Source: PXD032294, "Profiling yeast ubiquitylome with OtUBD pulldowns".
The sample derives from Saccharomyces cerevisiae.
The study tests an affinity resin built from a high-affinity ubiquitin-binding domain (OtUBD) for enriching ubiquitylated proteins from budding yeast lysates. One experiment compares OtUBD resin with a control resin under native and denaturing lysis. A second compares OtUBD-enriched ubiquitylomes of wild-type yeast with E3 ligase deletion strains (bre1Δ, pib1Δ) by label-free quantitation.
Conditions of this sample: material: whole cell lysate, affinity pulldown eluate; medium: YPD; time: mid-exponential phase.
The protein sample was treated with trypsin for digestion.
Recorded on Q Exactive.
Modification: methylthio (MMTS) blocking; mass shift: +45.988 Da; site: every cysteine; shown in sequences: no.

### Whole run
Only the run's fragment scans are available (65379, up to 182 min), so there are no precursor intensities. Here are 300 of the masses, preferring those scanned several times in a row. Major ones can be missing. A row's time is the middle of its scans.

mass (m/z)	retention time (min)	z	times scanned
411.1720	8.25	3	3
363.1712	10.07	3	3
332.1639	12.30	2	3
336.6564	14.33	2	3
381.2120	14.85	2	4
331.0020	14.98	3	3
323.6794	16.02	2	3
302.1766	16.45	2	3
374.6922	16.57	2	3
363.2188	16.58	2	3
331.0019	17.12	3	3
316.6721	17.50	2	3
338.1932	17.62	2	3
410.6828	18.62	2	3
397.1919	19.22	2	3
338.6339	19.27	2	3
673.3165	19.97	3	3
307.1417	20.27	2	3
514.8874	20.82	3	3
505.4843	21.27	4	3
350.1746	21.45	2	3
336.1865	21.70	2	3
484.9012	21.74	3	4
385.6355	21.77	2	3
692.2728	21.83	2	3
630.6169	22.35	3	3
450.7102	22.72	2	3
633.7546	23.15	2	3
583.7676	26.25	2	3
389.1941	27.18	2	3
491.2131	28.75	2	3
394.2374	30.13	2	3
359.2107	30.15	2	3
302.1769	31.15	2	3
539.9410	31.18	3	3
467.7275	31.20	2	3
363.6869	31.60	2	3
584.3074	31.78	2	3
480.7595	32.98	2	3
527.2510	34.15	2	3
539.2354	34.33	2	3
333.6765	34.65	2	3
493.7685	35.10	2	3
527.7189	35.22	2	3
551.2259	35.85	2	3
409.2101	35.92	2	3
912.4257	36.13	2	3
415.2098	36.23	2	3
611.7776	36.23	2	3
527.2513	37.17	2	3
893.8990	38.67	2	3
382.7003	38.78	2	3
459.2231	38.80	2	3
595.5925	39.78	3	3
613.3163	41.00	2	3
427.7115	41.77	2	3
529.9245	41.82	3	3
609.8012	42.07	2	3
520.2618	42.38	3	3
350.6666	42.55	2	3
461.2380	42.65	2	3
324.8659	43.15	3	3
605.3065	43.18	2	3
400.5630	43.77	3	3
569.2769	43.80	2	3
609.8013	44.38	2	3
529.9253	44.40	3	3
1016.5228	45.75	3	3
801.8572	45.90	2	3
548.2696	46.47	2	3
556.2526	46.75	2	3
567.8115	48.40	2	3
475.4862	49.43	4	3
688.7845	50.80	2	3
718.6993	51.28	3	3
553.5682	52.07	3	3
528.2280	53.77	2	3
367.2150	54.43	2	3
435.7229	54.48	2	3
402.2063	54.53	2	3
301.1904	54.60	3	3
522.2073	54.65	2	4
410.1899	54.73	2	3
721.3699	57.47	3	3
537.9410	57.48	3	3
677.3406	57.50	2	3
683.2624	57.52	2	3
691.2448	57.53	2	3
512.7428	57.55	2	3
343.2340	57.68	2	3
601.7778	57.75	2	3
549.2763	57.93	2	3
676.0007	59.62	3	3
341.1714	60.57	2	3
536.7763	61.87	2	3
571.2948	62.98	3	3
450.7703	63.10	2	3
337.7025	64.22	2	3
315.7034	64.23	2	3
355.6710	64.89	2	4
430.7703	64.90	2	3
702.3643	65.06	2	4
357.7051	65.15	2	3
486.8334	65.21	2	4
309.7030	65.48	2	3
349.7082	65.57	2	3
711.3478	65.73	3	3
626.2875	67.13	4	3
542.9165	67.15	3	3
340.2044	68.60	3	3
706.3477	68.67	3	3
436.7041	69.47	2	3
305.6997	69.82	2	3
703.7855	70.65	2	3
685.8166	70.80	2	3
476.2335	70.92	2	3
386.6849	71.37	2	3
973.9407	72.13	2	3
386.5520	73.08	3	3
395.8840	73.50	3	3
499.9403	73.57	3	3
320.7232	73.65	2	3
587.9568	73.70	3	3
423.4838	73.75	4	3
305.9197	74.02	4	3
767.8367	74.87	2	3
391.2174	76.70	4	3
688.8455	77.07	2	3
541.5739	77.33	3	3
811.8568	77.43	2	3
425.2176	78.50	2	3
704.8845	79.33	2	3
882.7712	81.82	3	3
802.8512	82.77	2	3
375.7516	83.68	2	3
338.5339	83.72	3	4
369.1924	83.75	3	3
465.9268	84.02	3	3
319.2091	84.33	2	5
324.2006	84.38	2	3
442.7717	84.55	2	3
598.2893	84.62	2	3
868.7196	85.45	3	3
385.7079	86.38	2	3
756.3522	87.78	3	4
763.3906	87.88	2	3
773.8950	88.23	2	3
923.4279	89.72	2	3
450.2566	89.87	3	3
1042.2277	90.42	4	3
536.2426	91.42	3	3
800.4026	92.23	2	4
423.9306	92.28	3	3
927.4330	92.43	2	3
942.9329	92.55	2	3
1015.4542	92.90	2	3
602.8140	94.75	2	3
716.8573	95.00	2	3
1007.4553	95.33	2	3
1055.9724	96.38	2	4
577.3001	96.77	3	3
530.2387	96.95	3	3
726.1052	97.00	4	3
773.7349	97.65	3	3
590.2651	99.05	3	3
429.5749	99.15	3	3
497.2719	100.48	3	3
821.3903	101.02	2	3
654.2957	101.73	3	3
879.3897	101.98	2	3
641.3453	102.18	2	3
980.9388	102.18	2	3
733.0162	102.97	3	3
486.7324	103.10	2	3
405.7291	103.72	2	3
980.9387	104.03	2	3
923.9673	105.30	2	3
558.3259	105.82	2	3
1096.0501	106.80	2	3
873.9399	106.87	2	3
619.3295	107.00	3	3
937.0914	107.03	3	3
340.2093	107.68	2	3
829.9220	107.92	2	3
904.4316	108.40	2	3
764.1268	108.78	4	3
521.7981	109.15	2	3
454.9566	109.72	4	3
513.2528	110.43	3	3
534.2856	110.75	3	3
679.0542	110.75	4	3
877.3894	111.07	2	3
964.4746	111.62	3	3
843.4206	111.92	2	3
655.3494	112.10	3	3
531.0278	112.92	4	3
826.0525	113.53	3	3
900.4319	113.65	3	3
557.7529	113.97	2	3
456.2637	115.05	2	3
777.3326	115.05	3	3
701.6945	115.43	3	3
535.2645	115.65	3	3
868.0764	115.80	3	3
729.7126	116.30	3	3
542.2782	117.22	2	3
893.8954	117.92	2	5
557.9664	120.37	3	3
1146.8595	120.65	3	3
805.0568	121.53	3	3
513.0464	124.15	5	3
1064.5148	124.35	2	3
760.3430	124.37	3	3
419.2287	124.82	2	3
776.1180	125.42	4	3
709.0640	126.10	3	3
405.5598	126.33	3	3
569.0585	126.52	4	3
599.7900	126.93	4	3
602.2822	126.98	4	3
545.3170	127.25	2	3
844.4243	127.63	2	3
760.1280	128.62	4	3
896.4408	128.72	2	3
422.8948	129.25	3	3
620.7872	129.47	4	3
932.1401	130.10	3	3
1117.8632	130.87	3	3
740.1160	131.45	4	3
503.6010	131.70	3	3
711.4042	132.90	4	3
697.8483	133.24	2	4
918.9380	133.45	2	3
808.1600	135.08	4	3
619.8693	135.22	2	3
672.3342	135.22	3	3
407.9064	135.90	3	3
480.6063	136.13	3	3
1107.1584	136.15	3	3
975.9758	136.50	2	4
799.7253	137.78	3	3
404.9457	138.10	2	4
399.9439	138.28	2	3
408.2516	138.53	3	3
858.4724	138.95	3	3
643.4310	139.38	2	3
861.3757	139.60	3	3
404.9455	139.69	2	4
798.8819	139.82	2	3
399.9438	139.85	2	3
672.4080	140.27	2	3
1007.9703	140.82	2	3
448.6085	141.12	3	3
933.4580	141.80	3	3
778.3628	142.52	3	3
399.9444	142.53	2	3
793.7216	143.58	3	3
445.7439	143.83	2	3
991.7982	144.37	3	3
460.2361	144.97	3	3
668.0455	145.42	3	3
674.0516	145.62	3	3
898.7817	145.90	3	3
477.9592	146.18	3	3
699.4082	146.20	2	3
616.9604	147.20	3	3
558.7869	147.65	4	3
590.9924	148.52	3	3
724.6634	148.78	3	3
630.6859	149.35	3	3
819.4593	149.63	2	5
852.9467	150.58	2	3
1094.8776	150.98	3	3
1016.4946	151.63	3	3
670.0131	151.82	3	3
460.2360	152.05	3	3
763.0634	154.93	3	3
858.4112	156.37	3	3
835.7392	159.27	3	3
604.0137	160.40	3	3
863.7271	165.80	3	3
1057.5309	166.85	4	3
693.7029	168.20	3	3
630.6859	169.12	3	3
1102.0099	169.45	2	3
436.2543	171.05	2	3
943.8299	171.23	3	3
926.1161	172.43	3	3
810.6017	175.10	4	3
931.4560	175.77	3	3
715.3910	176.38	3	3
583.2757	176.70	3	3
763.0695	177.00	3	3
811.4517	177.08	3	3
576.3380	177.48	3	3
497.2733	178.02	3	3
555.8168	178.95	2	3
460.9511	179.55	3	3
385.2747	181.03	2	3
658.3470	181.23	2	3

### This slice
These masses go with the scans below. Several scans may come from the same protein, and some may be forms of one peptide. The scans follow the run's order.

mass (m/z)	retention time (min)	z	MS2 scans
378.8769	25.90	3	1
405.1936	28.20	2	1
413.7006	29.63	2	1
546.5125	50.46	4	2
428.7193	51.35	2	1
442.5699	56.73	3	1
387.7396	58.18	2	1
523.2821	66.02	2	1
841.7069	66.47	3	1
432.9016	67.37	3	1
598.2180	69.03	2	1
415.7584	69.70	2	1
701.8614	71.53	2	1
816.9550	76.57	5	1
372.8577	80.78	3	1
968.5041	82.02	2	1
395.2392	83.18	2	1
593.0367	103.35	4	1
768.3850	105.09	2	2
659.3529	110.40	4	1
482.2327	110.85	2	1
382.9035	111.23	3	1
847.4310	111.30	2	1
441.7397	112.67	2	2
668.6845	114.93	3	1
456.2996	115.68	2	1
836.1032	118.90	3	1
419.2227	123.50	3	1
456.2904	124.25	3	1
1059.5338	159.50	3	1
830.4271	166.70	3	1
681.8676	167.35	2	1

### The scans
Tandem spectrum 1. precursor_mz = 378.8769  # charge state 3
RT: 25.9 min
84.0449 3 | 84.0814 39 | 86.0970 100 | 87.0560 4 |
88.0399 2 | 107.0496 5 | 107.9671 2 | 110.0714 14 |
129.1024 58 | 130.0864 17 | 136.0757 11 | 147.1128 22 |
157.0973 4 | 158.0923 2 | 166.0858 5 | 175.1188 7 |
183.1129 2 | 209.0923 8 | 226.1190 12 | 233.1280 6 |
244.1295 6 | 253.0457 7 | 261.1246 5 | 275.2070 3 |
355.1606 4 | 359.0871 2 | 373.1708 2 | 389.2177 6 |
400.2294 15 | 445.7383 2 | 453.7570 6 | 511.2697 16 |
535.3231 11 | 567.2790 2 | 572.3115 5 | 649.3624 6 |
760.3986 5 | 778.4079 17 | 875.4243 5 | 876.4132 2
Labelled peaks:
- y1 +K, 147.1128
- y2 +K, 275.2070
- y4 +PY, 535.3231
- y5 +N, 649.3624
- y6 +E, 778.4079
- y7^2 +K, 453.7570
- y8^2 +D, 511.2697
- y1-18, 129.1024
- y1-17, 130.0864
- y6-18, 760.3986
- int. PY-28, 233.1280
- int. DK, 244.1295
- int. PY, 261.1246
- int. DKE-18, 355.1606
- int. DKE, 373.1708
- int. PYK, 389.2177
- immonium E-18, 84.0449
- immonium K-17, 84.0814
- immonium L/I, 86.0970
- immonium N, 87.0560
- immonium D, 88.0399
- immonium Y, 136.0757
Likeliest peptide: IDKENPYKK (firm)

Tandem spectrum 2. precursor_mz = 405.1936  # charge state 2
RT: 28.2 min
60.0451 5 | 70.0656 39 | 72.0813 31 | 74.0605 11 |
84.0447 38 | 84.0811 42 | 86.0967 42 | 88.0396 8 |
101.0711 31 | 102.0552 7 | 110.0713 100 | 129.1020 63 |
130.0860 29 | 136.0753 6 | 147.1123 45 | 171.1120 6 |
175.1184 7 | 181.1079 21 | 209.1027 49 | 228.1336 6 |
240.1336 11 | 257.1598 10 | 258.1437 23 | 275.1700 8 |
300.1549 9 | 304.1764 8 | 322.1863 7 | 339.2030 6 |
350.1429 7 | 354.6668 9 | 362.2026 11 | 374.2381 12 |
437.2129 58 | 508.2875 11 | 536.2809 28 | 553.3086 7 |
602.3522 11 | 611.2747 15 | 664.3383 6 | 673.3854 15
Labelled peaks:
- y1 +R, 175.1184
- y5, 611.2747
- y6^2 +P, 354.6668
- a1, 74.0605
- a2, 171.1120
- a3, 258.1437
- immonium S, 60.0451
- immonium P, 70.0656
- immonium D, 88.0396
- immonium Y, 136.0753
Likeliest peptide: TPSDYAR (good)
Probably mixed in: HALDVQK/2 at m/z 405.73, with y1 147.1123, b2 209.1027, y2 275.1700, b3 322.1863, y3 374.2381, b4 437.2129, b5 536.2809, y5 602.3522, b6 664.3383, y6 673.3854

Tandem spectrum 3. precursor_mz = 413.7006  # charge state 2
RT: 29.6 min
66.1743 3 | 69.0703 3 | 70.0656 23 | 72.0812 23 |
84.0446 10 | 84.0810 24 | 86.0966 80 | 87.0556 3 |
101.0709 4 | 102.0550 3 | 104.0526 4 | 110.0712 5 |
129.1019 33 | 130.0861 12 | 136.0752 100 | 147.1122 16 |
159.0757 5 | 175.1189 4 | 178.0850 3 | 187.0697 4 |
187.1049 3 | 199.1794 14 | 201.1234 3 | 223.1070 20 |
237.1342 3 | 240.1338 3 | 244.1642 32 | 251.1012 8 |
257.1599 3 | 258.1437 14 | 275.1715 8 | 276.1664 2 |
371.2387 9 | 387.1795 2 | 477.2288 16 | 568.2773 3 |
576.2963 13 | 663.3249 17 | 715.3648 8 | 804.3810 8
Labelled peaks:
- y1 +K, 147.1122
- y2 +Q, 275.1715
- y4 +SD, 477.2288
- y5 +V, 576.2963
- y6 +S, 663.3249
- b2 +YS, 251.1012
- y1-18, 129.1019
- y1-17, 130.0861
- y2-18, 257.1599
- y2-17, 258.1437
- a2, 223.1070
- int. SV, 187.1049
- immonium V, 72.0812
- immonium Q-17, 84.0446
- immonium K-17, 84.0810
- immonium Q, 101.0709
- immonium Y, 136.0752
Likeliest peptide: YSVSDQK (firm)

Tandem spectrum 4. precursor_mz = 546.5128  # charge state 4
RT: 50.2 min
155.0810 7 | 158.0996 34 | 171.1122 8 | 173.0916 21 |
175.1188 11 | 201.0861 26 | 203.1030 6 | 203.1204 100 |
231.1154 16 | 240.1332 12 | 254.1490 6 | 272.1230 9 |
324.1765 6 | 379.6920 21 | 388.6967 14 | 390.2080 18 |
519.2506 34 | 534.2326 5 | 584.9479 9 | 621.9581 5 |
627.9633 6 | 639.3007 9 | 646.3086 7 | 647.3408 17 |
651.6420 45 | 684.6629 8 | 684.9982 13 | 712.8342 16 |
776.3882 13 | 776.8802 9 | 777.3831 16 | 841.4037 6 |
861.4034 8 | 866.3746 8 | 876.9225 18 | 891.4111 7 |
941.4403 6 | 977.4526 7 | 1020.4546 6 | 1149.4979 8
Labelled peaks: -
Likeliest peptide: none found

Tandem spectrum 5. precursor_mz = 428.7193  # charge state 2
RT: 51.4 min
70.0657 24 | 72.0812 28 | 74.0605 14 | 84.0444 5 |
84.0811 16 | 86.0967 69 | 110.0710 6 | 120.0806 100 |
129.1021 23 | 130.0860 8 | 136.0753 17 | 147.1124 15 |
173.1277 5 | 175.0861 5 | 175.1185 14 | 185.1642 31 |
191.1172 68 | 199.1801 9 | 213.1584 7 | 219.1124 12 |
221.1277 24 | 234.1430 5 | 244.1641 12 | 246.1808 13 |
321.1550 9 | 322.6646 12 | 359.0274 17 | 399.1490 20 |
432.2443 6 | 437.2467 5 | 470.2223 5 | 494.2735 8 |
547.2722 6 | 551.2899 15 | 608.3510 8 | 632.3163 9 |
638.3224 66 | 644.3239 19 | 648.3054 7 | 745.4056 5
Labelled peaks:
- y1 +R, 175.1185
- y3 +VY, 437.2467
- y4 +G, 494.2735
- y5 +G, 551.2899
- y6 +S, 638.3224
- b2 +AF, 219.1124
- y2-17, 321.1550
- a2, 191.1172
- immonium V, 72.0812
- immonium F, 120.0806
- immonium Y, 136.0753
Likeliest peptide: AFSGGVYR (firm)

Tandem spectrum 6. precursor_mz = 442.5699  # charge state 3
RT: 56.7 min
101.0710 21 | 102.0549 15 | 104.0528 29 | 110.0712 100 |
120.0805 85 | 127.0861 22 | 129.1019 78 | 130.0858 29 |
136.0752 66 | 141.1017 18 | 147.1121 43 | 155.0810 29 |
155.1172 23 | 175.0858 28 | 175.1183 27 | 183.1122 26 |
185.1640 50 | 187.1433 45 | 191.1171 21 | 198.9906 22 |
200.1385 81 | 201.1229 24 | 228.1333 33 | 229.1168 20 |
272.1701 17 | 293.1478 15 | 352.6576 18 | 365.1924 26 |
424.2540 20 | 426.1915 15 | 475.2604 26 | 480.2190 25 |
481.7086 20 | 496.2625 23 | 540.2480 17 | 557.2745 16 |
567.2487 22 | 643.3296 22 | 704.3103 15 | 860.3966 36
Labelled peaks:
- y1 +K, 147.1121
- y8, 860.3966
- y11^2 +GPV, 557.2745
- y1-18, 129.1019
- y1-17, 130.0858
- a2, 185.1640
- immonium H, 110.0712
- immonium F, 120.0805
Likeliest peptide: VLGPVGGHNSNFK (good)

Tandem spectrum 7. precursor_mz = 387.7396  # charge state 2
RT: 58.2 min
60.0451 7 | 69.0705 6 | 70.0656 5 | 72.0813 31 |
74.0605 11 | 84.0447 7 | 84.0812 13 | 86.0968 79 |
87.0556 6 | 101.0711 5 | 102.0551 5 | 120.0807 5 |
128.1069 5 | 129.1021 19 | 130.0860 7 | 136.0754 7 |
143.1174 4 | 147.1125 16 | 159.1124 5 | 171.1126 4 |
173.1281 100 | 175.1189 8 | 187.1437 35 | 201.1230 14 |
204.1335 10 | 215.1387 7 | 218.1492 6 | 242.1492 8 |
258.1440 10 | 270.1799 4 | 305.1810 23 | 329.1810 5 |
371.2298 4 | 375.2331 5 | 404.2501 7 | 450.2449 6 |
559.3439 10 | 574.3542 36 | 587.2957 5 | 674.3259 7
Labelled peaks:
- y1 +K, 147.1125
- y2 +G, 204.1335
- y3 +T, 305.1810
- y4 +V, 404.2501
- y6 +GL, 574.3542
- b2 +SI, 201.1230
- b3 +G, 258.1440
- b4 +L, 371.2298
- y1-18, 129.1021
- y1-17, 130.0860
- a1, 60.0451
- a2, 173.1281
- int. IG-28, 143.1174
- int. IG, 171.1126
- int. GLV, 270.1799
- immonium V, 72.0813
- immonium T, 74.0605
- immonium K-17, 84.0812
- immonium L/I, 86.0968
Likeliest peptide: SIGLVTGK (firm)

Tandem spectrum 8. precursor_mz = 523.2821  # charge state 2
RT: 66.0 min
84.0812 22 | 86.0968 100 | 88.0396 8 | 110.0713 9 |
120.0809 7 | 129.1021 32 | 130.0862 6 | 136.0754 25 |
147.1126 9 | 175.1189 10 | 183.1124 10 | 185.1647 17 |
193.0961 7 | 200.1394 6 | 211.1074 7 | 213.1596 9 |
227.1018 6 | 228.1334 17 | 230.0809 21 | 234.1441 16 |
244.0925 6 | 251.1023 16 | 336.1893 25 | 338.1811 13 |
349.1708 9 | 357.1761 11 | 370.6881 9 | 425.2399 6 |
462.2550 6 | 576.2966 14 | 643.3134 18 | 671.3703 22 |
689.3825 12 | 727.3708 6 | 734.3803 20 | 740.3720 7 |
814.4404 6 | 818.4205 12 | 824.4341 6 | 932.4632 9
Labelled peaks:
- y1 +K, 147.1126
- y2 +S, 234.1441
- y3 +D, 349.1708
- y4 +I, 462.2550
- y5 +N, 576.2966
- y6 +L, 689.3825
- y7 +E, 818.4205
- y8 +N, 932.4632
- b2 +LN, 228.1334
- b3 +E, 357.1761
- y1-18, 129.1021
- y1-17, 130.0862
- y6-18, 671.3703
- y6-18^2, 336.1893
- b2-17, 211.1074
- a2, 200.1394
- int. NE, 244.0925
- immonium K-17, 84.0812
- immonium L/I, 86.0968
- immonium D, 88.0396
Likeliest peptide: LNELNIDSK (firm)

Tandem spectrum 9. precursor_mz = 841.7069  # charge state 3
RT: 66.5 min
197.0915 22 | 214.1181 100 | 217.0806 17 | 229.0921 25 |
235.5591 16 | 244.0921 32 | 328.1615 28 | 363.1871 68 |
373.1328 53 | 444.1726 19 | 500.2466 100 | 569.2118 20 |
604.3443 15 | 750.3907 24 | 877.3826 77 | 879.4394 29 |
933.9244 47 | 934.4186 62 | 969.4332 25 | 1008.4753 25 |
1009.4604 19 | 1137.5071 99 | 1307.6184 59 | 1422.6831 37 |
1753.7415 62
Labelled peaks:
- y3 +SEK, 363.1871
- y4 +H, 500.2466
- y6 +HI, 750.3907
- y7 +E, 879.4394
- y8 +E, 1008.4753
- y9 +E, 1137.5071
- y11 +GI, 1307.6184
- y15, 1753.7415
- y15^2, 877.3826
- y16^2 +I, 933.9244
- y17^2 +A, 969.4332
- b2 +VN, 214.1181
- b3 +N, 328.1615
- b2-17, 197.0915
- b5-17, 569.2118
- int. SE, 217.0806
- int. NN, 229.0921
- int. NE, 244.0921
- int. NEE, 373.1328
- int. NEEA, 444.1726
- y16^2 13C, 934.4186
Likeliest peptide: VNNEEAISEDDGIEEEHIHSEK (firm)

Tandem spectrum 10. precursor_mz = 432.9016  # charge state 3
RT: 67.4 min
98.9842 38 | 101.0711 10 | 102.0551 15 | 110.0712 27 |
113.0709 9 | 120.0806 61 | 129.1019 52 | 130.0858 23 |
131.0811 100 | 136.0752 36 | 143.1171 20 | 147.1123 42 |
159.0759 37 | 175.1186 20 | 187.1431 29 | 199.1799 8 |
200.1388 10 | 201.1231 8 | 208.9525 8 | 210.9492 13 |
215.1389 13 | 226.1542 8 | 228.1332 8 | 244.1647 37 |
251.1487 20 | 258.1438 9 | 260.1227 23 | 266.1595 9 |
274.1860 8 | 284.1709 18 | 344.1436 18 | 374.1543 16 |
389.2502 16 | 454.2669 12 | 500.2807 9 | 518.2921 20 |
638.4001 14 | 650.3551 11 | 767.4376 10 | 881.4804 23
Labelled peaks:
- y1 +K, 147.1123
- y2 +H, 284.1709
- y5 +LQL, 638.4001
- y6 +E, 767.4376
- y7 +N, 881.4804
- b2 +SA, 159.0759
- y1-18, 129.1019
- y1-17, 130.0858
- y2-18, 266.1595
- a2, 131.0811
- int. SGI, 258.1438
- immonium Q, 101.0711
- immonium E, 102.0551
- immonium H, 110.0712
Likeliest peptide: SASGINELQLHK (firm)

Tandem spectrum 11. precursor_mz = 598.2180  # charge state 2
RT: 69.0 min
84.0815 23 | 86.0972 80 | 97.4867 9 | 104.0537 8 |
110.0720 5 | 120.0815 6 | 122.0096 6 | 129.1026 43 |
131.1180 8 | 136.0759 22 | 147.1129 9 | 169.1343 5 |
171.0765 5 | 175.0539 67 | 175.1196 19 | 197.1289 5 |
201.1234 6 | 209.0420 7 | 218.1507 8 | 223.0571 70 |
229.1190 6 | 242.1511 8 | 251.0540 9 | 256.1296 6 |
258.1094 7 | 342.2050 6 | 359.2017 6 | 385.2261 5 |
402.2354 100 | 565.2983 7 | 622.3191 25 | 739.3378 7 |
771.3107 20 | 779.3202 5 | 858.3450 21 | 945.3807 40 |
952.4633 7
Labelled peaks:
- y1 +K, 147.1129
- y2 +A, 218.1507
- y4 +PS, 402.2354
- y5 +Y, 565.2983
- y6 +G, 622.3191
- y7 +C, 771.3107
- y8 +S, 858.3450
- y9 +S, 945.3807
- b2 +TC, 251.0540
- y1-18, 129.1026
- y2-17, 201.1234
- a2, 223.0571
- int. PSA, 256.1296
- immonium K-17, 84.0815
- immonium Y, 136.0759
Likeliest peptide: TCSSCGYPSAK (firm)

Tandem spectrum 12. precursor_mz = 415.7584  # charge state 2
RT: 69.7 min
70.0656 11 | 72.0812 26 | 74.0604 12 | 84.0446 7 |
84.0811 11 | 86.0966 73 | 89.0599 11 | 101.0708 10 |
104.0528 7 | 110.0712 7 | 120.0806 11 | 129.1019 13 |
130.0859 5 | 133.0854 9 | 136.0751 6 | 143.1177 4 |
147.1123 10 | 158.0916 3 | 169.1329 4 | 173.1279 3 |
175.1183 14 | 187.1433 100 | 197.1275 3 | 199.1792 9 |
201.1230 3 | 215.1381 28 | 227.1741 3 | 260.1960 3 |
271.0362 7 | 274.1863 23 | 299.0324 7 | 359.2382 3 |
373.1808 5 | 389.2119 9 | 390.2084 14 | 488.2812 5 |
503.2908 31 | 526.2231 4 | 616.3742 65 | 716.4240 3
Labelled peaks:
- y1 +R, 175.1183
- y3 +NT, 390.2084
- y4 +I, 503.2908
- y5 +L, 616.3742
- b2 +TL, 215.1381
- y1-17, 158.0916
- y3-17, 373.1808
- b2-18, 197.1275
- a1, 74.0604
- a2, 187.1433
- int. LL-28, 199.1792
- int. LL, 227.1741
- immonium L/I, 86.0966
Likeliest peptide: TLLINTR (fair); TLLLNTR (speculative)

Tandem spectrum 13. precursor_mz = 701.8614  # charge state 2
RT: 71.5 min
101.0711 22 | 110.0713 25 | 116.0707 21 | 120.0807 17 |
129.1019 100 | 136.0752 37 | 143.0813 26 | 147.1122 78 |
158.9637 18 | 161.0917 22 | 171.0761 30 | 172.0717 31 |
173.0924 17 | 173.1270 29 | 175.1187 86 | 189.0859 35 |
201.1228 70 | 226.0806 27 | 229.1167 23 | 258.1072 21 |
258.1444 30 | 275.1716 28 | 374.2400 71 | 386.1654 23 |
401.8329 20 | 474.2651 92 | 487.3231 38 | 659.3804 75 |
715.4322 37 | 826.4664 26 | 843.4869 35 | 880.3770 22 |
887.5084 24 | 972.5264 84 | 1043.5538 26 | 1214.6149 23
Labelled peaks:
- y1 +K, 147.1122
- y2 +Q, 275.1716
- y3 +V, 374.2400
- y4 +I, 487.3231
- y6 +LD, 715.4322
- y7 +Q, 843.4869
- y8 +E, 972.5264
- y9 +A, 1043.5538
- y11 +NG, 1214.6149
- b2 +ST, 189.0859
- y1-18, 129.1019
- y2-17, 258.1444
- y7-17, 826.4664
- b2-18, 171.0761
- a2, 161.0917
- int. NG, 172.0717
- int. LD-28, 201.1228
- int. LD, 229.1167
- int. EQ, 258.1072
- int. GAEQ, 386.1654
- immonium Q, 101.0711
Likeliest peptide: STNGAEQLDIVQK (firm)

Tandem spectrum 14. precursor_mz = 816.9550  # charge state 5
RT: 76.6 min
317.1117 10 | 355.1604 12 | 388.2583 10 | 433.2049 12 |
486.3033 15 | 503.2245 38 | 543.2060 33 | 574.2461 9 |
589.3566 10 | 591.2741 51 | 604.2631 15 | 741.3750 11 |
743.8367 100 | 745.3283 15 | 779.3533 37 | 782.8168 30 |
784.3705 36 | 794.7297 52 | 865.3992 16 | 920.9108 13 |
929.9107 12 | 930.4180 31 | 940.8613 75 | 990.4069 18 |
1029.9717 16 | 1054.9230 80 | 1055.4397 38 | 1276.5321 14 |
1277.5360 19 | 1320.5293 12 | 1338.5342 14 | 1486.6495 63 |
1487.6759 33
Labelled peaks:
- y4, 486.3033
- y11, 1276.5321
- y13 +PI, 1486.6495
- y13^2, 743.8367
- y14^2 +A, 779.3533
- y16^2 +AT, 865.3992
- y17^2 +E, 929.9107
- b4, 317.1117
- b14, 1338.5342
- b16^2 +PE, 782.8168
- b19^2 +SND, 940.8613
- b20^2 +V, 990.4069
- b21^2 +E, 1054.9230
- y17-18^2, 920.9108
- b14-18, 1320.5293
- int. PESND, 543.2060
- y17^2 13C, 930.4180
- y11 13C, 1277.5360
Likeliest peptide: GN[+0.9840]GSSSHGSAHEQTPESNDVEIEATAPIDDNTDDDNKPK as its M+1 isotope (good)

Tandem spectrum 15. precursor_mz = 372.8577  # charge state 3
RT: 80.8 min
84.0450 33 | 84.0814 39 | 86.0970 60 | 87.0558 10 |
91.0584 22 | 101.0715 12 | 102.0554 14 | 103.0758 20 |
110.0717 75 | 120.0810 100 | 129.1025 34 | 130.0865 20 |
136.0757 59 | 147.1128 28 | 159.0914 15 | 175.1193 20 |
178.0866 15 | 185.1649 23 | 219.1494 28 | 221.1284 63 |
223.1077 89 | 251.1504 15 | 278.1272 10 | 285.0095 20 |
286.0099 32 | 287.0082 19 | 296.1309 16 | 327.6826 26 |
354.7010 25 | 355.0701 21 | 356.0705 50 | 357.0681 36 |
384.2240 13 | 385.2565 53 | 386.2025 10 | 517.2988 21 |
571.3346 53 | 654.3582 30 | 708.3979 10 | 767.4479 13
Labelled peaks:
- y1 +R, 175.1193
- y3 +PL, 385.2565
- y4 +W, 571.3346
- y5 +H, 708.3979
- y5^2, 354.7010
- a2, 223.1077
- immonium L/I, 86.0970
- immonium H, 110.0717
- immonium Y, 136.0757
- immonium W, 159.0914
Likeliest peptide: SYSAHWPLR (firm)

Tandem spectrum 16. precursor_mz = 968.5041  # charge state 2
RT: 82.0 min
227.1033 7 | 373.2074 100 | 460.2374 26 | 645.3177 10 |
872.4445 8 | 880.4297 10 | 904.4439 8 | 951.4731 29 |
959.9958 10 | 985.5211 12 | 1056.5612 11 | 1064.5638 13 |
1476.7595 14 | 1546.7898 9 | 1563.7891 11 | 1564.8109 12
Labelled peaks:
- y3 +PEK, 373.2074
- y4 +S, 460.2374
- y8, 880.4297
- y9 +A, 951.4731
- y10 +I, 1064.5638
- y17^2, 904.4439
- b6, 645.3177
- b8 +NL, 872.4445
- b9 +I, 985.5211
- b10 +A, 1056.5612
- b14, 1476.7595
- b15 +S, 1563.7891
- b15-17, 1546.7898
- precursor-17^2, 959.9958
- int. PE, 227.1033
Likeliest peptide: KGSKEDNLIASGYLSPEK (good)

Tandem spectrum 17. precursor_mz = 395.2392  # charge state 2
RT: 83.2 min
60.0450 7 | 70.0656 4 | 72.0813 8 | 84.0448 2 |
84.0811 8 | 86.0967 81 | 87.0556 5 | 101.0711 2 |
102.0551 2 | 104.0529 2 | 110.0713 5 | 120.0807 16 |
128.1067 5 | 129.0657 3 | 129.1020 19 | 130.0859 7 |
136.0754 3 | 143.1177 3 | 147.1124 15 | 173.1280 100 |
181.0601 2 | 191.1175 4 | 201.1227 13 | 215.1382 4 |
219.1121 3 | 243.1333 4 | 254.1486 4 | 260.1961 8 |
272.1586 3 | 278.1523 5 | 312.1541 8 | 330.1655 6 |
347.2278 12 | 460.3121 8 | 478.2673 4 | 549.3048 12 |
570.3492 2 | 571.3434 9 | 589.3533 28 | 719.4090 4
Labelled peaks:
- y1 +K, 147.1124
- y2 +L, 260.1961
- y3 +S, 347.2278
- y4 +L, 460.3121
- y5 +E, 589.3533
- b2 +SI, 201.1227
- b3 +E, 330.1655
- y1-18, 129.1020
- y1-17, 130.0859
- y5-18, 571.3434
- b3-18, 312.1541
- a1, 60.0450
- a2, 173.1280
- int. IE-28, 215.1382
- int. IE, 243.1333
- immonium E-18, 84.0448
- immonium K-17, 84.0811
- immonium L/I, 86.0967
- immonium E, 102.0551
Likeliest peptide: SIELSLK (firm)

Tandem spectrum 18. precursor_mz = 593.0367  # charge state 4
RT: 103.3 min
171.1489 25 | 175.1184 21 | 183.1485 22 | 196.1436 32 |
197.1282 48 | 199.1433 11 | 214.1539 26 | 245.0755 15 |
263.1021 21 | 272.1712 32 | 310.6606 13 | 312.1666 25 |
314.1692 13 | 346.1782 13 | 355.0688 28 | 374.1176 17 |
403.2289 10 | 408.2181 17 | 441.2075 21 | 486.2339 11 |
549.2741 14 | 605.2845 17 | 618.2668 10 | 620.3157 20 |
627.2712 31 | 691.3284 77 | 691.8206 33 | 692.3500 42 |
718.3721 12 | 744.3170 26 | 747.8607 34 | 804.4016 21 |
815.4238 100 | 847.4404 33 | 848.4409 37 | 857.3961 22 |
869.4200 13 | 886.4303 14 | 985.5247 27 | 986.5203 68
Labelled peaks:
- y1 +R, 175.1184
- y4^2 +YRE, 312.1666
- y6^2 +EE, 441.2075
- y9^2 +QED, 627.2712
- y11^2 +IK, 747.8607
- y12^2 +L, 804.4016
- y9-18^2, 618.2668
- b4-18, 486.2339
- b6-18, 744.3170
- b7-18, 857.3961
- a2, 214.1539
- int. DEE, 374.1176
Likeliest peptide: QIFDEELIKQEDEEYRER (good)

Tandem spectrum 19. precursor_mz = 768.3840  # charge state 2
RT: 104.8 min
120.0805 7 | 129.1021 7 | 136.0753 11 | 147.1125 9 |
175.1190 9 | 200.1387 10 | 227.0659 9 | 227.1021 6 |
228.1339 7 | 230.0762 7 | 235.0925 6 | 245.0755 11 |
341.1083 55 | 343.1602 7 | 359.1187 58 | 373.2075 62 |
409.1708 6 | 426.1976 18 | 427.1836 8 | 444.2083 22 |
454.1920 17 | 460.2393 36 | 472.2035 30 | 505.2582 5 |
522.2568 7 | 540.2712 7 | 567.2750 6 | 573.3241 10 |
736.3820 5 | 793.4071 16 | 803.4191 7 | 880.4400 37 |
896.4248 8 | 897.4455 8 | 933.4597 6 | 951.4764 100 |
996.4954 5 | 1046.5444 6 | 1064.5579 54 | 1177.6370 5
Compared with scan 16, this peptide measures about 400.24 Da lighter. Recurring here: scan 16's y3, y4, y8, y9 and y10. Shifted by that mass: scan 16's b6 to 245.0755 (b2 here), b8 to 472.2035 (b4 here).
Labelled peaks:
- y1 +K, 147.1125
- y3 +PE, 373.2075
- y4 +S, 460.2393
- y5 +L, 573.3241
- y6 +Y, 736.3820
- y7 +G, 793.4071
- y8 +S, 880.4400
- y9 +A, 951.4764
- y10 +I, 1064.5579
- y11 +L, 1177.6370
- b2 +ED, 245.0755
- b3 +N, 359.1187
- b4 +L, 472.2035
- y1-18, 129.1021
- y9-18, 933.4597
- y10-18, 1046.5444
- b2-18, 227.0659
- b3-18, 341.1083
- b4-18, 454.1920
- b5-18, 567.2750
- a4, 444.2083
- int. NL-28, 200.1387
- int. PE, 227.1021
- int. NL, 228.1339
- int. DN, 230.0762
- int. DNL, 343.1602
- immonium Y, 136.0753
Likeliest peptide: EDNLIASGYLSPEK (firm)

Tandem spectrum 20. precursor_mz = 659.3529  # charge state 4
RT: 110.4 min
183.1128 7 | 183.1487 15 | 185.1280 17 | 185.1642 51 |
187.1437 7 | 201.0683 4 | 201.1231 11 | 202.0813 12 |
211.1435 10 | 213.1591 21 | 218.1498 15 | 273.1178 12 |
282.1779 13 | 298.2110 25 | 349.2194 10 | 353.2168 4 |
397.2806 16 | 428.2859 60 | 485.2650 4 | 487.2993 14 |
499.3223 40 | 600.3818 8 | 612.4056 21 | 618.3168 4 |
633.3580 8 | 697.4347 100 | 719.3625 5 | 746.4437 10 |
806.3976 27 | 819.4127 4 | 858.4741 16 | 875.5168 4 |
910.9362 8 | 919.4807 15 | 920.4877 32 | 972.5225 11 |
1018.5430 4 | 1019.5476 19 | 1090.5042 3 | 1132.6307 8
Labelled peaks:
- y4, 487.2993
- y5 +L, 600.3818
- y6 +P, 697.4347
- y6^2, 349.2194
- b5, 633.3580
- b6 +I, 746.4437
- b14^2, 819.4127
- b16-18^2, 910.9362
- int. LAL, 298.2110
Likeliest peptide: KLVYEIPTEHESPNNSVPLALQR (good)

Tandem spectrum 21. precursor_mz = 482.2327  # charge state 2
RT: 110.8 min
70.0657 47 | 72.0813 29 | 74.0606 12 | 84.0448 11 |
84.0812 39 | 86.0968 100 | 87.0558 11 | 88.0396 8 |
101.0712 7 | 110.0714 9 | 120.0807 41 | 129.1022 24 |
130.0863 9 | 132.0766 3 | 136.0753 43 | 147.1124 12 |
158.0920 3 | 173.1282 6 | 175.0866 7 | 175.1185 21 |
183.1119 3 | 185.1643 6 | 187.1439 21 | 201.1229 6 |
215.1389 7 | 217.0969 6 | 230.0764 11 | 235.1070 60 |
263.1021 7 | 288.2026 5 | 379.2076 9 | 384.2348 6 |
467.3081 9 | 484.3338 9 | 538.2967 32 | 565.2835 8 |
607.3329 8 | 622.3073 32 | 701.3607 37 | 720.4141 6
Labelled peaks:
- y1 +R, 175.1185
- y2 +L, 288.2026
- y4 +SY, 538.2967
- y5 +Y, 701.3607
- b2 +DF, 263.1021
- y1-17, 158.0920
- a1, 88.0396
- a2, 235.1070
- immonium L/I, 86.0968
- immonium F, 120.0807
- immonium Y, 136.0753
Likeliest peptide: DFYSYLR (good)

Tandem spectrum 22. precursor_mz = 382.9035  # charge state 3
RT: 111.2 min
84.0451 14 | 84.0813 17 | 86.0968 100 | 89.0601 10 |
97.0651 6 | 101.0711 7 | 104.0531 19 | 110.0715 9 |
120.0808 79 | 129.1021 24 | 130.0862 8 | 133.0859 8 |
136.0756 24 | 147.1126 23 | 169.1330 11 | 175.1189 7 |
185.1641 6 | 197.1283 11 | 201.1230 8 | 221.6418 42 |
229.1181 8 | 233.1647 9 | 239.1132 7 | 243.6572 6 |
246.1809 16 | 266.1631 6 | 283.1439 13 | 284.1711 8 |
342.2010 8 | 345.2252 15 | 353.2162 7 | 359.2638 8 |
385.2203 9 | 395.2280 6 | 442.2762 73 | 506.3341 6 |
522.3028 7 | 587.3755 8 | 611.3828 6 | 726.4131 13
Labelled peaks:
- y1 +K, 147.1126
- y2 +V, 246.1809
- y3 +L, 359.2638
- y5 +DI, 587.3755
- y1-18, 129.1021
- y1-17, 130.0862
- b4-17, 395.2280
- b7-18^2, 385.2203
- int. DIL, 342.2010
- immonium K-17, 84.0813
- immonium L/I, 86.0968
- immonium F, 120.0808
Likeliest peptide: SKPVFDILVK as its M+1 isotope (fair)

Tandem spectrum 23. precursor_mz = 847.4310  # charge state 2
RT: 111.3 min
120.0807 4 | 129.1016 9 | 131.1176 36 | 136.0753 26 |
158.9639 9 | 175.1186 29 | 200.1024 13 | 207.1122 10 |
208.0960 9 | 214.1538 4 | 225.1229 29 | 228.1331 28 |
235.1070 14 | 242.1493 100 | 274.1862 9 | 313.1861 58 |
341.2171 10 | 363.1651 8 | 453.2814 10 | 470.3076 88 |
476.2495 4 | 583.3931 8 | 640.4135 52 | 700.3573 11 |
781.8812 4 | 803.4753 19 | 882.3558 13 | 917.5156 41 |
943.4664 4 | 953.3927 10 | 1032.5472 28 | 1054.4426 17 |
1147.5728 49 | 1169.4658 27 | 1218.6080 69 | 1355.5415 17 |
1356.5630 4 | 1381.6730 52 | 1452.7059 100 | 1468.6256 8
Labelled peaks:
- y1 +R, 175.1186
- y2 +V, 274.1862
- y4 +PV, 470.3076
- y5 +L, 583.3931
- y6 +G, 640.4135
- y7 +Y, 803.4753
- y8 +N, 917.5156
- y9 +D, 1032.5472
- y10 +D, 1147.5728
- y11 +A, 1218.6080
- y12 +Y, 1381.6730
- y13 +A, 1452.7059
- b2 +IQ, 242.1493
- b3 +A, 313.1861
- b4 +Y, 476.2495
- b9, 1054.4426
- y4-17, 453.2814
- y14-18^2, 781.8812
- b2-17, 225.1229
- a2, 214.1538
- int. QA, 200.1024
- int. AY-28, 207.1122
- int. AY, 235.1070
- int. QAY, 363.1651
- immonium Y, 136.0753
Likeliest peptide: IQAYADDNYGLPVVR (firm)

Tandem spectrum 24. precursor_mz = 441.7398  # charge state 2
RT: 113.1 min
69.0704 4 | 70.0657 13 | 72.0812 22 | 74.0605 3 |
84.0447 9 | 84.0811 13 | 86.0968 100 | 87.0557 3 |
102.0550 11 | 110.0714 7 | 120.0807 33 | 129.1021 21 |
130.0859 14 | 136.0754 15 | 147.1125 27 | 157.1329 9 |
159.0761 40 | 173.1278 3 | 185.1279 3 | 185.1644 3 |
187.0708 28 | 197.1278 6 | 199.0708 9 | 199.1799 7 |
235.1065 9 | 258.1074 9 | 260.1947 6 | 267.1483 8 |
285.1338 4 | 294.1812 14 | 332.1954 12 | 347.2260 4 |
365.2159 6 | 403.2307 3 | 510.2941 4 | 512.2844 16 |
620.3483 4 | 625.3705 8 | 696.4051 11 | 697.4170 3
Labelled peaks:
- y1 +K, 147.1125
- y2 +F, 294.1812
- y3 +A, 365.2159
- y4 +F, 512.2844
- y5 +I, 625.3705
- y6 +A, 696.4051
- b2 +DA, 187.0708
- b3 +A, 258.1074
- y1-18, 129.1021
- y1-17, 130.0859
- a2, 159.0761
- int. AI-28, 157.1329
- int. AI, 185.1279
- int. AIF, 332.1954
- int. AAIF, 403.2307
- immonium K-17, 84.0811
- immonium L/I, 86.0968
- immonium F, 120.0807
Likeliest peptide: DAAIFAFK (firm)

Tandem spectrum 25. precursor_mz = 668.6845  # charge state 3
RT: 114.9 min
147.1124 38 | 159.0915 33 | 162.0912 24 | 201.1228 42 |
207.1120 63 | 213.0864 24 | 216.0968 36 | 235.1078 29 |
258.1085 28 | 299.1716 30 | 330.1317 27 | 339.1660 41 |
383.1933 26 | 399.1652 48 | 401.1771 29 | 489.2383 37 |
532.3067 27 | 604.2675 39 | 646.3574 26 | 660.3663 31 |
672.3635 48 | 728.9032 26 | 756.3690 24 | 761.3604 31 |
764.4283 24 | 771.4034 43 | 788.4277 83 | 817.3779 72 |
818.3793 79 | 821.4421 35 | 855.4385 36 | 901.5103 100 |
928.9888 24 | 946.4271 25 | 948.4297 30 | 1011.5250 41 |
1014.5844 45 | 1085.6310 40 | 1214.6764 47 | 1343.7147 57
Labelled peaks:
- y1 +K, 147.1124
- y4 +EQK, 532.3067
- y5 +Q, 660.3663
- y6 +Q, 788.4277
- y7 +I, 901.5103
- y8 +L, 1014.5844
- y9 +A, 1085.6310
- y10 +E, 1214.6764
- y11 +E, 1343.7147
- y11^2, 672.3635
- y12^2 +I, 728.9032
- y13^2 +A, 764.4283
- y14^2 +N, 821.4421
- y16^2 +SQ, 928.9888
- b2 +FS, 235.1078
- y6-17, 771.4034
- a2, 207.1120
- int. SQ, 216.0968
- int. QE, 258.1085
- int. NAI, 299.1716
- int. EEA, 330.1317
- int. SQNA, 401.1771
Likeliest peptide: FSQNAIEEALIQQEQKK (firm)

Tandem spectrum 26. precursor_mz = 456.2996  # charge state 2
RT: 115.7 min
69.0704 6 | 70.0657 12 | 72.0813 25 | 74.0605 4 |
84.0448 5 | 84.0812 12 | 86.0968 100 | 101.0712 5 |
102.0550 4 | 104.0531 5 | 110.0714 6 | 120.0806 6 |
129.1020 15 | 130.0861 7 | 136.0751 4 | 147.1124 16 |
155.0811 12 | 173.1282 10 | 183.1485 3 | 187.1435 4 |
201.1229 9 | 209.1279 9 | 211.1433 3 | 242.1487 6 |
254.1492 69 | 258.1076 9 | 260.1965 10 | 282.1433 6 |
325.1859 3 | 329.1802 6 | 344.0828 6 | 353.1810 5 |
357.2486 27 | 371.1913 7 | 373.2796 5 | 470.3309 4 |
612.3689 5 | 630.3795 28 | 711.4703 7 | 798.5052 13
Labelled peaks:
- y1 +K, 147.1124
- y2 +I, 260.1965
- y3 +P, 357.2486
- y4 +I, 470.3309
- y6 +LQ, 711.4703
- y7 +S, 798.5052
- b2 +IS, 201.1229
- y1-18, 129.1020
- y1-17, 130.0861
- a2, 173.1282
- int. IP-28, 183.1485
- int. IP, 211.1433
- int. LQ, 242.1487
- int. SLQ, 329.1802
- immonium P, 70.0657
- immonium Q-17, 84.0448
- immonium K-17, 84.0812
- immonium L/I, 86.0968
- immonium Q, 101.0712
Likeliest peptide: ISLQIPIK (firm)

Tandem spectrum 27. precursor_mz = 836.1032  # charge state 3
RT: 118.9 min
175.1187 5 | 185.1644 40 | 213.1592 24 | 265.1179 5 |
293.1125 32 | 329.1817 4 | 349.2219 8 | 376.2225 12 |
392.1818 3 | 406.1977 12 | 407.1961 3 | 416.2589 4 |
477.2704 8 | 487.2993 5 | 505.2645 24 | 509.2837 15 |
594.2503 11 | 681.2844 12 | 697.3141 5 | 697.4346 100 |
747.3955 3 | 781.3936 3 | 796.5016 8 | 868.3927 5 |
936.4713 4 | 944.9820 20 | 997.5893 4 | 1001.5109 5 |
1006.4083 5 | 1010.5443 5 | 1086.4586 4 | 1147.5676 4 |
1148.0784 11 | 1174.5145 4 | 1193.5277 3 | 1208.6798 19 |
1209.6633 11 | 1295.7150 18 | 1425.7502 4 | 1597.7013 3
Compared with scan 20, this peptide measures about 128.09 Da lighter. Recurring here: that scan's y4, y6 and y6^2. Moved by the same mass: scan 20's b5 to 505.2645 (b4 here).
Labelled peaks:
- y1 +R, 175.1187
- y3 +LQ, 416.2589
- y4 +A, 487.2993
- y6 +PL, 697.4346
- y6^2, 349.2219
- y7 +V, 796.5016
- y9 +NS, 997.5893
- y11 +PN, 1208.6798
- y12 +S, 1295.7150
- y14^2 +HE, 781.3936
- y17^2 +PTE, 944.9820
- y18^2 +I, 1001.5109
- y20^2 +YE, 1147.5676
- b2 +LV, 213.1592
- b3 +Y, 376.2225
- b4 +E, 505.2645
- y17-17^2, 936.4713
- a2, 185.1644
- a4, 477.2704
- int. YE-28, 265.1179
- int. YE, 293.1125
- int. VYE, 392.1818
- int. YEI, 406.1977
- int. PTEHE, 594.2503
- int. PTEHES, 681.2844
Likeliest peptide: LVYEIPTEHESPNNSVPLALQR (firm)

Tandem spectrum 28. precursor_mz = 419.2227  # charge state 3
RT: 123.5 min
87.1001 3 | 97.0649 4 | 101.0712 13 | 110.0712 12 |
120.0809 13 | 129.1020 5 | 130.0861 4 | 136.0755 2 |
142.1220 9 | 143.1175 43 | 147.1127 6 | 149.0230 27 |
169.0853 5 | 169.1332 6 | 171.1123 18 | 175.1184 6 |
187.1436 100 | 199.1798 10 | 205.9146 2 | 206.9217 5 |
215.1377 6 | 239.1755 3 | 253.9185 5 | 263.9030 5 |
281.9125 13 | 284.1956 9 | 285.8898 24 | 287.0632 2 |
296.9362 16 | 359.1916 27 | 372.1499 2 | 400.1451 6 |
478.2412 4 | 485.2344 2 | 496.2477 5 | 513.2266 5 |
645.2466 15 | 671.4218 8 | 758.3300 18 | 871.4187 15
Labelled peaks:
- y1 +K, 147.1127
- y3 +PD, 359.1916
- y4 +H, 496.2477
- y5 +C, 645.2466
- y6 +L, 758.3300
- y7 +L, 871.4187
- b2 +TI, 215.1377
- y1-18, 129.1020
- y1-17, 130.0861
- y4-18, 478.2412
- a2, 187.1436
- int. IG-28, 143.1175
- int. IG, 171.1123
- int. IGL, 284.1956
- int. CH, 287.0632
- int. LCH, 400.1451
- int. LLCH, 513.2266
- immonium H, 110.0712
Likeliest peptide: TIGLLLCHPDK (firm)

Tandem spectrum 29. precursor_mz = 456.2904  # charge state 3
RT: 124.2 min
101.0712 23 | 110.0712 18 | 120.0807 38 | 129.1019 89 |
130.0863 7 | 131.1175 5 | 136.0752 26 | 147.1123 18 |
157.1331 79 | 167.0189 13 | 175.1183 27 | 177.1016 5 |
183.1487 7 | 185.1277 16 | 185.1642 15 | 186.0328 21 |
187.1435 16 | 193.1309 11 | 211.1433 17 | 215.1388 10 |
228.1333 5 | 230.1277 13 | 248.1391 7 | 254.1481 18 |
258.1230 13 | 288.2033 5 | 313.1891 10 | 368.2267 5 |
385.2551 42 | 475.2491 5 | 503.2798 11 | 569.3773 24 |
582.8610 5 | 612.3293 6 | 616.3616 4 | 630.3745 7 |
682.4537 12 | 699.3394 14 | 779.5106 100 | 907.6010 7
Labelled peaks:
- y1 +R, 175.1183
- y2 +I, 288.2033
- y3 +P, 385.2551
- y3^2, 193.1309
- y5 +IA, 569.3773
- y6 +L, 682.4537
- y7 +P, 779.5106
- y8 +K, 907.6010
- b2 +AL, 185.1277
- b3 +Q, 313.1891
- y3-17, 368.2267
- a2, 157.1331
- int. PL-28, 183.1487
- int. PL, 211.1433
- immonium Q, 101.0712
- immonium F, 120.0807
Likeliest peptide: ALQFKPLIAPIR (firm)

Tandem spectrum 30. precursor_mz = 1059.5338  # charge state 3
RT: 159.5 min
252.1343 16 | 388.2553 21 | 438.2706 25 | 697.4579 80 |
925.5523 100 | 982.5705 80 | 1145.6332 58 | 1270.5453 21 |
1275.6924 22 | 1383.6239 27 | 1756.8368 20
Labelled peaks:
- y3 +QIK, 388.2553
- y6 +PLV, 697.4579
- y8 +PM, 925.5523
- y9 +G, 982.5705
- y10 +Y, 1145.6332
- b12, 1270.5453
- b13 +L, 1383.6239
- int. PLVQ, 438.2706
Likeliest peptide: GTTLINSSHDDELSTLAFEYGPMPLVQIK (good)

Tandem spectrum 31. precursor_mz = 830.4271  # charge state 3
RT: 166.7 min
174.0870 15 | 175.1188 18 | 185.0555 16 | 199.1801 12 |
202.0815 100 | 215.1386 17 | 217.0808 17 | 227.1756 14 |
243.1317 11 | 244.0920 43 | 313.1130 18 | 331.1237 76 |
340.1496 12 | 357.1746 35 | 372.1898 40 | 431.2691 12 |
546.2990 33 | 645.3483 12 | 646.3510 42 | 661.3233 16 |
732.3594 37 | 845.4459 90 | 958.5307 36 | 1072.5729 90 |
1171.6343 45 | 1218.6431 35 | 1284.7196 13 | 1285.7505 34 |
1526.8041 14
Labelled peaks:
- y1 +R, 175.1188
- y3 +QK, 431.2691
- y4 +D, 546.2990
- y5 +D, 661.3233
- y6 +A, 732.3594
- y7 +L, 845.4459
- y8 +I, 958.5307
- y9 +N, 1072.5729
- y10 +V, 1171.6343
- y11 +L, 1284.7196
- y13 +NQ, 1526.8041
- b2 +NS, 202.0815
- b3 +E, 331.1237
- b2-17, 185.0555
- b3-18, 313.1130
- a2, 174.0870
- int. IL-28, 199.1801
- int. EI-28, 215.1386
- int. SE, 217.0808
- int. IL, 227.1756
- int. EI, 243.1317
- int. DQ, 244.0920
- int. IDQ, 357.1746
Likeliest peptide: NSEIDQLYNQLVNILADDQKR (firm)

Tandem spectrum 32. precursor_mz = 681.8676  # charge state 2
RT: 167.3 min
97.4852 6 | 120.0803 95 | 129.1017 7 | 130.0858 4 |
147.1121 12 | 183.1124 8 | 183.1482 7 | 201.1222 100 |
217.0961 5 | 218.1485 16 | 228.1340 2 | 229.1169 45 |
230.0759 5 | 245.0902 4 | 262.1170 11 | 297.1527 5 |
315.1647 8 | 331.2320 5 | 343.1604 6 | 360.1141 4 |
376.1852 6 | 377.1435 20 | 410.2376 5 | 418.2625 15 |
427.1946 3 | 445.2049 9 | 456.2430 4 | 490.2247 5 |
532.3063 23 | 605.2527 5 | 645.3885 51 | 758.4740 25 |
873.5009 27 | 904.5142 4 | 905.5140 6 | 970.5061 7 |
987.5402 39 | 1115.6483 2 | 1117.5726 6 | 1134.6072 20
Labelled peaks:
- y1 +K, 147.1121
- y2 +A, 218.1485
- y3 +I, 331.2320
- y4 +S, 418.2625
- y5 +N, 532.3063
- y6 +L, 645.3885
- y7 +I, 758.4740
- y8 +D, 873.5009
- y9 +N, 987.5402
- y10 +F, 1134.6072
- b2 +DL, 229.1169
- b3 +F, 376.1852
- b4 +N, 490.2247
- b5 +D, 605.2527
- y1-18, 129.1017
- y1-17, 130.0858
- y9-17, 970.5061
- y10-17, 1117.5726
- a2, 201.1222
- int. LN, 228.1340
- int. ND, 230.0759
- int. FN, 262.1170
- int. LNS-18, 297.1527
- int. LNS, 315.1647
- int. NDI, 343.1604
- int. FND, 377.1435
- int. NDIL, 456.2430
- immonium F, 120.0803
Likeliest peptide: DLFNDILNSIAK (firm)

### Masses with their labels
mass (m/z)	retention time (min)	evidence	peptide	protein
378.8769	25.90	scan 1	IDKENPYKK	GEA2
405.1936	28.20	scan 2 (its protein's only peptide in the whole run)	TPSDYAR	HYM1 (rests on one peptide)
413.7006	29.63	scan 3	YSVSDQK	SKI3
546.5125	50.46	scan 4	unassigned	-
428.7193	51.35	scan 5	AFSGGVYR	OLE1
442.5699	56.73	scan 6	VLGPVGGHNSNFK	BCD1
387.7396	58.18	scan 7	SIGLVTGK	MKT1
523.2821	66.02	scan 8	LNELNIDSK	MKT1
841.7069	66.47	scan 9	VNNEEAISEDDGIEEEHIHSEK	GEA2
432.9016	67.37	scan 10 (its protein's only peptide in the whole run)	SASGINELQLHK	PFF1 (or a close relative) (rests on one peptide)
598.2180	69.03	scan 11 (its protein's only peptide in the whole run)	TCSSCGYPSAK	RPL37B (rests on one peptide)
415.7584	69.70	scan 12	TLLINTR (I or L uncertain)	DBF2 (or a close relative)
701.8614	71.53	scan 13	STNGAEQLDIVQK	GEA2
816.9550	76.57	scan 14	GN[+0.9840]GSSSHGSAHEQTPESNDVEIEATAPIDDNTDDDNKPK as its M+1 isotope	GEA2
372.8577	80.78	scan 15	SYSAHWPLR	OLE1
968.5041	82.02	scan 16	KGSKEDNLIASGYLSPEK	ASP1
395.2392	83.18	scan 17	SIELSLK	GEA2
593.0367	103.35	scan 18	QIFDEELIKQEDEEYRER	AGP1
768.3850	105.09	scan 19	EDNLIASGYLSPEK	ASP1
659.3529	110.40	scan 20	KLVYEIPTEHESPNNSVPLALQR	UBP15
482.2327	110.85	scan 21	DFYSYLR	UBP15
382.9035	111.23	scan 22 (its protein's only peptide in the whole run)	SKPVFDILVK as its M+1 isotope (uncertain)	HYM1, if the peptide is right (rests on one peptide)
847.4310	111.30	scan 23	IQAYADDNYGLPVVR	GEA2
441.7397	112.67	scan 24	DAAIFAFK	SKI3
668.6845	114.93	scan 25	FSQNAIEEALIQQEQKK	OLE1
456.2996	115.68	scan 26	ISLQIPIK	EAF3
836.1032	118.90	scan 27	LVYEIPTEHESPNNSVPLALQR	UBP15
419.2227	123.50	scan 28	TIGLLLCHPDK	GEA2
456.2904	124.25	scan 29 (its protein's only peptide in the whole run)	ALQFKPLIAPIR	EFM3 (rests on one peptide)
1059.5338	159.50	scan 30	GTTLINSSHDDELSTLAFEYGPMPLVQIK	GEA2
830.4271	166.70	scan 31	NSEIDQLYNQLVNILADDQKR	SKI3
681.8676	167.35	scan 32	DLFNDILNSIAK	GEA2

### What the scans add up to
- Scans 1, 9, 13, 14, 17, 23, 28, 30 and 32: 9 peptides of ARF guanine-nucleotide exchange factor 2 (GEA2, P39993). These scans cover residues 277-311, 319-333, 610-620, 855-895, 1252-1267 and 1414-1452 of its 1459 residues.
- Scans 3, 24 and 31: 3 peptides of Superkiller protein 3 (SKI3, P17883). These scans cover residues 217-237, 929-935 and 969-976 of its 1432 residues.
- Scans 5, 15 and 25: 3 peptides of Acyl-CoA desaturase 1 (OLE1, P21147). These scans cover residues 168-176, 376-392 and 462-469 of its 510 residues.
- Scans 7 and 8: 2 peptides of Post-transcriptional regulator MKT1 (MKT1, P40850). These scans cover residues 421-428 and 603-611 of its 830 residues.
- Scans 16 and 19: 2 peptides of L-asparaginase 1 (ASP1, P38986). These scans cover residues 336-353 of its 381 residues.
- Scans 20, 21 and 27: 3 peptides of Ubiquitin carboxyl-terminal hydrolase 15 (UBP15, P50101). These scans cover residues 231-253 and 870-876 of its 1230 residues.